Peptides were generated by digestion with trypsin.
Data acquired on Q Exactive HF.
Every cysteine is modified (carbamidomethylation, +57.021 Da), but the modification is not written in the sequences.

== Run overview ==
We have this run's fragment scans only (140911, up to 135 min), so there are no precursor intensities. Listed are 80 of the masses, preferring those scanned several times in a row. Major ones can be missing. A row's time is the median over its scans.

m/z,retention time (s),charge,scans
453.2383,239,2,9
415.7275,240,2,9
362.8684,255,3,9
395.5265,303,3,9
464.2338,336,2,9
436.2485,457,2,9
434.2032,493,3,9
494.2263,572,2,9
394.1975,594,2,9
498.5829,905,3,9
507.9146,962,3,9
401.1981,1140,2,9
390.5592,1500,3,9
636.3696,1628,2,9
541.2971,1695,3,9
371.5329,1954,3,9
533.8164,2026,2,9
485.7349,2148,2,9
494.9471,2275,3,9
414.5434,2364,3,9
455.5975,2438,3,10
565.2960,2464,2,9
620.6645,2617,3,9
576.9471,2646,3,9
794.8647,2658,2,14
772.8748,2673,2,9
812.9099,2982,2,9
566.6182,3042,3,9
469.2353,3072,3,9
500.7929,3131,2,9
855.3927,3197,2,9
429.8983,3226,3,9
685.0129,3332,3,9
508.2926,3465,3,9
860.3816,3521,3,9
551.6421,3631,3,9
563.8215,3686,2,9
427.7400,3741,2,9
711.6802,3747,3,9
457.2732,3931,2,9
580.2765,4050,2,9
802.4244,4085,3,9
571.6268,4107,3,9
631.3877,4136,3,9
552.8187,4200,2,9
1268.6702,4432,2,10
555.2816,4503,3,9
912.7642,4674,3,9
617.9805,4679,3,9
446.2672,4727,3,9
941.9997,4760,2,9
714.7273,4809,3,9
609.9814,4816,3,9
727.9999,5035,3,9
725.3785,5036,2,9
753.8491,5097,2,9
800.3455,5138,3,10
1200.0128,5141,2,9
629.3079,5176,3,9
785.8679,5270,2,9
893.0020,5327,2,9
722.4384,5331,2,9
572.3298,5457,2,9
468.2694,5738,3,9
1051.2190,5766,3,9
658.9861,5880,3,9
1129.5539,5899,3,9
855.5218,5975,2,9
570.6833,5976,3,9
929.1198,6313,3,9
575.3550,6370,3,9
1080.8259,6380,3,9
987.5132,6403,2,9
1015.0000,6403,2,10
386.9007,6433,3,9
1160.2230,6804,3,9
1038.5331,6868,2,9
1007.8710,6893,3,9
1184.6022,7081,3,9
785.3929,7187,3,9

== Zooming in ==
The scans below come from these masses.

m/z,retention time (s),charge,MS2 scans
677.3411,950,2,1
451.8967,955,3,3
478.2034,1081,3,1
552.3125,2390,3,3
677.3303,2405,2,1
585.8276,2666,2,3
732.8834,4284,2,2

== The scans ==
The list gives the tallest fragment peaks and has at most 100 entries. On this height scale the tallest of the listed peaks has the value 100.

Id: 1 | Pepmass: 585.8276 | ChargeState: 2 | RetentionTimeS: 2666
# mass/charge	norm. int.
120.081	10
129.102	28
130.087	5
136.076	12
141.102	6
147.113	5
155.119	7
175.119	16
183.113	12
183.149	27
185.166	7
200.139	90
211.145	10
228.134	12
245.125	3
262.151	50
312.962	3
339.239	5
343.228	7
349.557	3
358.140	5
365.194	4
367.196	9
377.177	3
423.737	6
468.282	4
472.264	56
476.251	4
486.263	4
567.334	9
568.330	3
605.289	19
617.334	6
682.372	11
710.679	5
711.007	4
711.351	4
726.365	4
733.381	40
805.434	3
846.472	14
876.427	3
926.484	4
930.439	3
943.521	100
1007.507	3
Annotation: 175.12: y1, 183.15: int(IP-CO), 200.14: a2, 211.15: int(IP), 228.13: b2, 245.13: y2-NH3, 262.15: y2, 339.24: int(PIK), 367.20: y6^2, 377.18: y3, 423.74: y7^2, 468.28: int(PIKE), 472.26: y8^2, 476.25: y4, 605.29: y5, 733.38: y6, 846.47: y7, 926.48: y8-NH3, 943.52: y8
Peptide: NIPIKEVDSR
P(correct): 99%

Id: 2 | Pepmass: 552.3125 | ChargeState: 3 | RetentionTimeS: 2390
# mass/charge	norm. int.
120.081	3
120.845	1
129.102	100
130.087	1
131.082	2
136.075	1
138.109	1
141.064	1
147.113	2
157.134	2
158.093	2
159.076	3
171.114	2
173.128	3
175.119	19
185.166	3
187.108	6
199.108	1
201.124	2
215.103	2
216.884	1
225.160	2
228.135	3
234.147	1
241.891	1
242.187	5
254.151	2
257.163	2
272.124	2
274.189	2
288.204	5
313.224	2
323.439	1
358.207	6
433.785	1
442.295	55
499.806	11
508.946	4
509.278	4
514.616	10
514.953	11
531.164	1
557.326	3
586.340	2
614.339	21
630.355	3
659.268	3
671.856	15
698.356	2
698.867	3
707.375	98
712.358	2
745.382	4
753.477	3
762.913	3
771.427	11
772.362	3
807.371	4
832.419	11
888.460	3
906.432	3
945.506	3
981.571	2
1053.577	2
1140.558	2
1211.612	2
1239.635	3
Annotation: 158.09: y1-NH3, 175.12: y1, 225.16: b2-NH3, 228.14: int(VQ), 242.19: b2, 257.16: y2-NH3, 274.19: y2, 313.22: b3, 433.79: y7-NH3^2, 442.30: y7^2, 499.81: y8^2, 514.62: y13^3, 514.95: y13^3 iso1, 557.33: y9^2, 614.34: y10^2, 671.86: y11^2, 698.87: y12-NH3^2, 707.38: y12^2, 753.48: y6-NH3, 762.91: y13-NH3^2, 771.43: y13^2, 772.36: b7, 981.57: y8-NH3
Peptide: LKADNDDLRVQLVR
P(correct): 99%

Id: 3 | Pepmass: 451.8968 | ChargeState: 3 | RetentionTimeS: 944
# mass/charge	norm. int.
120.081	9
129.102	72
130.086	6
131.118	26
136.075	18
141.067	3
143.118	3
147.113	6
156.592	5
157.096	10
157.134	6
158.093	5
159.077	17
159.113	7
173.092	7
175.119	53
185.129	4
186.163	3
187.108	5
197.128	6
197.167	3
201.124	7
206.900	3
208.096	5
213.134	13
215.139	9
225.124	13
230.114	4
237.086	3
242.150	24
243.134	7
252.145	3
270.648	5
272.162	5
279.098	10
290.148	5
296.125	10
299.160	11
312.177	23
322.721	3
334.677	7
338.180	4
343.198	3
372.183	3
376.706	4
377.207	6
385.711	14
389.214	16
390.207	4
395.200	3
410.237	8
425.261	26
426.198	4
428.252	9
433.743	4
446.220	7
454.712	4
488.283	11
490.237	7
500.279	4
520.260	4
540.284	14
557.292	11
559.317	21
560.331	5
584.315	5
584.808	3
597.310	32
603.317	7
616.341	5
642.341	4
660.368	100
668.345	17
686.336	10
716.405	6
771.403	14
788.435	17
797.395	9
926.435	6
Annotation: 156.59: y2^2, 158.09: y1-NH3, 159.08: a2, 175.12: y1, 213.13: y3^2, 270.65: y4^2, 299.16: y5^2, 312.18: y2, 334.68: y6^2, 410.24: b4-H2O, 425.26: y3, 428.25: b4, 446.22: parent-NH3^3, 454.71: y8-H2O^2, 520.26: y9^2, 540.28: y4, 557.29: b5, 584.32: y10^2, 597.31: y5, 668.35: y6, 686.34: b6, 797.40: y7, 926.44: y8
Peptide: DAKLEEAGDLHR
P(correct): 99%

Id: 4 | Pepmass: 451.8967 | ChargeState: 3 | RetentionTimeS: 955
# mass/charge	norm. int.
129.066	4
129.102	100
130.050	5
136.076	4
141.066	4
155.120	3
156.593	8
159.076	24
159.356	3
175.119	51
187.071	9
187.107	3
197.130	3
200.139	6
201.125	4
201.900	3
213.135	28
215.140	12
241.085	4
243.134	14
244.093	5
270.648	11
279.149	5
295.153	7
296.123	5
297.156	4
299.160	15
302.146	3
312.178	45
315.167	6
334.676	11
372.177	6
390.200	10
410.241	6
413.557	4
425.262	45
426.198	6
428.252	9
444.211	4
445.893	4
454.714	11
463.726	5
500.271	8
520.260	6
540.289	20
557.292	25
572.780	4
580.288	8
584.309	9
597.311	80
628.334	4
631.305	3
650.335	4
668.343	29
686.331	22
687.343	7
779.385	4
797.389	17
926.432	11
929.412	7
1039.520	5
The same precursor as scan 3 and at about the same time. Recurring here: scan 3's y5, y5^2, y6, y6^2, y7, y8, y9^2 and y10^2.
Annotation: 129.07: int(AG), 156.59: y2^2, 159.08: a2, 175.12: y1, 187.07: b2, 200.14: int(AK), 213.14: y3^2, 215.14: int(LE-CO), 243.13: int(LE), 244.09: int(AGD), 270.65: y4^2, 279.15: b5^2, 295.15: y2-NH3, 297.16: b3-H2O, 299.16: y5^2, 312.18: y2, 315.17: b3, 334.68: y6^2, 372.18: int(LEE), 410.24: b4-H2O, 413.56: y11^3, 425.26: y3, 428.25: b4, 445.89: parent-H2O^3, 454.71: y8-H2O^2, 463.73: y8^2, 500.27: int(KLEE), 520.26: y9^2, 540.29: y4, 557.29: b5, 580.29: y5-NH3, 584.31: y10^2, 597.31: y5, 650.34: y6-H2O, 668.34: y6, 686.33: b6, 779.39: y7-H2O, 797.39: y7, 926.43: y8, 929.41: b9, 1039.52: y9
Peptide: DAKLEEAGDLHR
P(correct): 99%

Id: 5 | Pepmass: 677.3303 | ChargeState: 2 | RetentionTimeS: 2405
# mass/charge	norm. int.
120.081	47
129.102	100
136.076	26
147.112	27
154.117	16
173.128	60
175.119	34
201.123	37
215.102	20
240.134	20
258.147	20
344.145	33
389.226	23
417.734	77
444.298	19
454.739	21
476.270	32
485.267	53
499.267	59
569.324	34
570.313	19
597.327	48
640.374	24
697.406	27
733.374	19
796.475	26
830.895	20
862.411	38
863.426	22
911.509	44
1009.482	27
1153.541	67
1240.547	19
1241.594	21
Annotation: 120.08: imm F, 129.10: y1-H2O, 147.11: y1, 173.13: a2, 201.12: b2, 240.13: b3-H2O, 258.15: b3, 476.27: y4, 733.37: y6, 862.41: y7, 1009.48: y8, 1153.54: y10
Peptide: LSGSFEQESLEK
P(correct): 99%

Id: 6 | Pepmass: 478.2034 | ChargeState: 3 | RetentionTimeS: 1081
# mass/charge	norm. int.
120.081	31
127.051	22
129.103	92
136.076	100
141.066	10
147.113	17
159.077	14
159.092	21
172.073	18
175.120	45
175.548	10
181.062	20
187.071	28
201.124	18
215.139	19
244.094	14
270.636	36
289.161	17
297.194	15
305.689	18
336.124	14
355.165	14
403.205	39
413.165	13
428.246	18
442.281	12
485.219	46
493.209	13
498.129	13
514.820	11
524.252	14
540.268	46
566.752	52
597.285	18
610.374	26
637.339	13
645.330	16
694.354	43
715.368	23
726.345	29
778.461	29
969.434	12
Annotation: 136.08: imm Y, 159.08: int(GE-CO), 159.09: imm W, 172.07: b3, 175.12: y1, 187.07: int(GE), 244.09: int(GGE), 270.64: y5^2, 289.16: y3, 355.17: y6-NH3^2, 403.21: y4, 485.22: y9^2, 540.27: y5, 566.75: y10^2, 726.35: y6, 969.43: y9
Peptide: GGGEYGDAWHNGGR
P(correct): 99%

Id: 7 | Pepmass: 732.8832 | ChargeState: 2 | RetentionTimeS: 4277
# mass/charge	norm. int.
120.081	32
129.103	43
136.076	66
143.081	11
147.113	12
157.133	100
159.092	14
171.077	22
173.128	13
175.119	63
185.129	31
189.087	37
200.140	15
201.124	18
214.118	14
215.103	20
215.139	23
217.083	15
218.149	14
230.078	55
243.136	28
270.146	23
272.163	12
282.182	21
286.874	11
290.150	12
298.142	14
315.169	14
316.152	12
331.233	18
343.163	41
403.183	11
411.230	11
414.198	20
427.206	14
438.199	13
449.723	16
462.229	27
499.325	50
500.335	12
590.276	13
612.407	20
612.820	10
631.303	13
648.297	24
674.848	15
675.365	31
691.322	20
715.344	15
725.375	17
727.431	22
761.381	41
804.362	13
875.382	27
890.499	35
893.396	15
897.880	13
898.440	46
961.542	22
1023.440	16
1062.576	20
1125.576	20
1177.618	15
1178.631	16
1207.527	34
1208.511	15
Annotation: 129.10: y1-H2O, 136.08: imm Y, 147.11: y1, 171.08: b2-H2O, 189.09: b2, 200.14: y2-H2O, 201.12: y2-NH3, 218.15: y2, 270.15: b3-H2O, 282.18: int(LPA), 298.14: int(TVD-H2O), 316.15: int(TVD), 331.23: y3, 403.18: b4, 499.33: y5, 612.41: y6, 727.43: y7, 890.50: y8, 961.54: y9, 1062.58: y10, 1177.62: y11
Peptide: STVDTAYDLPALAK
P(correct): 99%

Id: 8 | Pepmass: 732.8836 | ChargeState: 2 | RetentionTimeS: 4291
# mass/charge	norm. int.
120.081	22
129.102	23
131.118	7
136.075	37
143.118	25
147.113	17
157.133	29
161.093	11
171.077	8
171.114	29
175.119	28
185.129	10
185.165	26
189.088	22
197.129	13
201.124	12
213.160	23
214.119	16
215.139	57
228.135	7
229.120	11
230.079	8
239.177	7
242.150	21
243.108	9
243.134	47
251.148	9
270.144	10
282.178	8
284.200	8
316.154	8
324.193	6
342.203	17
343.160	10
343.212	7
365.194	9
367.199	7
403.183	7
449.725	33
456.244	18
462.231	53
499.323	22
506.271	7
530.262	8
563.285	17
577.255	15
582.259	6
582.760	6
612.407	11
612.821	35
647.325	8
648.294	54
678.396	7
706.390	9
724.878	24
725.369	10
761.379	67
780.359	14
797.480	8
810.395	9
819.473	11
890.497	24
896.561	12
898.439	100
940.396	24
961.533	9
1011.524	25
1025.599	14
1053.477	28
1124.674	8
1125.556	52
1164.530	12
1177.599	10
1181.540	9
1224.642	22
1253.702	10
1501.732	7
Same precursor as scan 7 and at about the same time. Recurring here: scan 7's b2, b4, y1, y5, y6, y8, y9 and y11.
Annotation: 129.10: y1-H2O, 136.08: imm Y, 147.11: y1, 161.09: a2, 171.08: b2-H2O, 189.09: b2, 201.12: y2-NH3, 270.14: b3-H2O, 403.18: b4, 499.32: y5, 612.41: y6, 890.50: y8, 961.53: y9, 1177.60: y11
Peptide: STVDTAYDLPALAK
P(correct): 90%

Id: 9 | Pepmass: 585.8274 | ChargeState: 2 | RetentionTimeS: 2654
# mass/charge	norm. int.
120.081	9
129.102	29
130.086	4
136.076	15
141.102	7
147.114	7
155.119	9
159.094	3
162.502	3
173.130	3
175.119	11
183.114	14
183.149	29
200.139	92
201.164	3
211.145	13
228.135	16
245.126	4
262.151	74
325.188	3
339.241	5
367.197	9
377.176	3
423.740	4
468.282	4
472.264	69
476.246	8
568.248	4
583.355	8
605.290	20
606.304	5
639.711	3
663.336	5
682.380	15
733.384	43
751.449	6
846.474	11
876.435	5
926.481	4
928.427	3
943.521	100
The same precursor as scan 1 and at about the same time. Shared peaks include scan 1's y4, y5, y6, y6^2, y7, y7^2, y8 and y8^2.
Annotation: 175.12: y1, 183.15: int(IP-CO), 200.14: a2, 211.15: int(IP), 228.14: b2, 245.13: y2-NH3, 262.15: y2, 325.19: b3, 339.24: int(PIK), 367.20: y6^2, 377.18: y3, 423.74: y7^2, 468.28: int(PIKE), 472.26: y8^2, 476.25: y4, 605.29: y5, 682.38: int(PIKEVD), 733.38: y6, 846.47: y7, 943.52: y8
Peptide: NIPIKEVDSR
P(correct): 99%

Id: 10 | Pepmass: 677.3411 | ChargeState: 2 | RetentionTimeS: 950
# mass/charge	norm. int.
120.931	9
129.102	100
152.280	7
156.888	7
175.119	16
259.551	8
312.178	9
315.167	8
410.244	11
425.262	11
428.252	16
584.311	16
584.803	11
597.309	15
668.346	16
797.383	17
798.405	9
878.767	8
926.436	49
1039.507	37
Same neutral mass as scan 4, in a different charge state and at about the same time. The peaks in common include that scan's y2, y3, y5, y6, y7, y8, y9 and y10^2.
Annotation: 175.12: y1, 312.18: y2, 315.17: b3, 410.24: b4-H2O, 425.26: y3, 428.25: b4, 584.31: y10^2, 597.31: y5, 668.35: y6, 797.38: y7, 926.44: y8, 1039.51: y9
Peptide: DAKLEEAGDLHR
P(correct): 99%

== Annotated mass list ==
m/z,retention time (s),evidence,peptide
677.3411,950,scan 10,DAKLEEAGDLHR
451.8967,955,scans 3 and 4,DAKLEEAGDLHR
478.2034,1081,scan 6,GGGEYGDAWHNGGR
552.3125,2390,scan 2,LKADNDDLRVQLVR
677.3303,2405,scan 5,LSGSFEQESLEK
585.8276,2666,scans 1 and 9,NIPIKEVDSR
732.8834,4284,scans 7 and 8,STVDTAYDLPALAK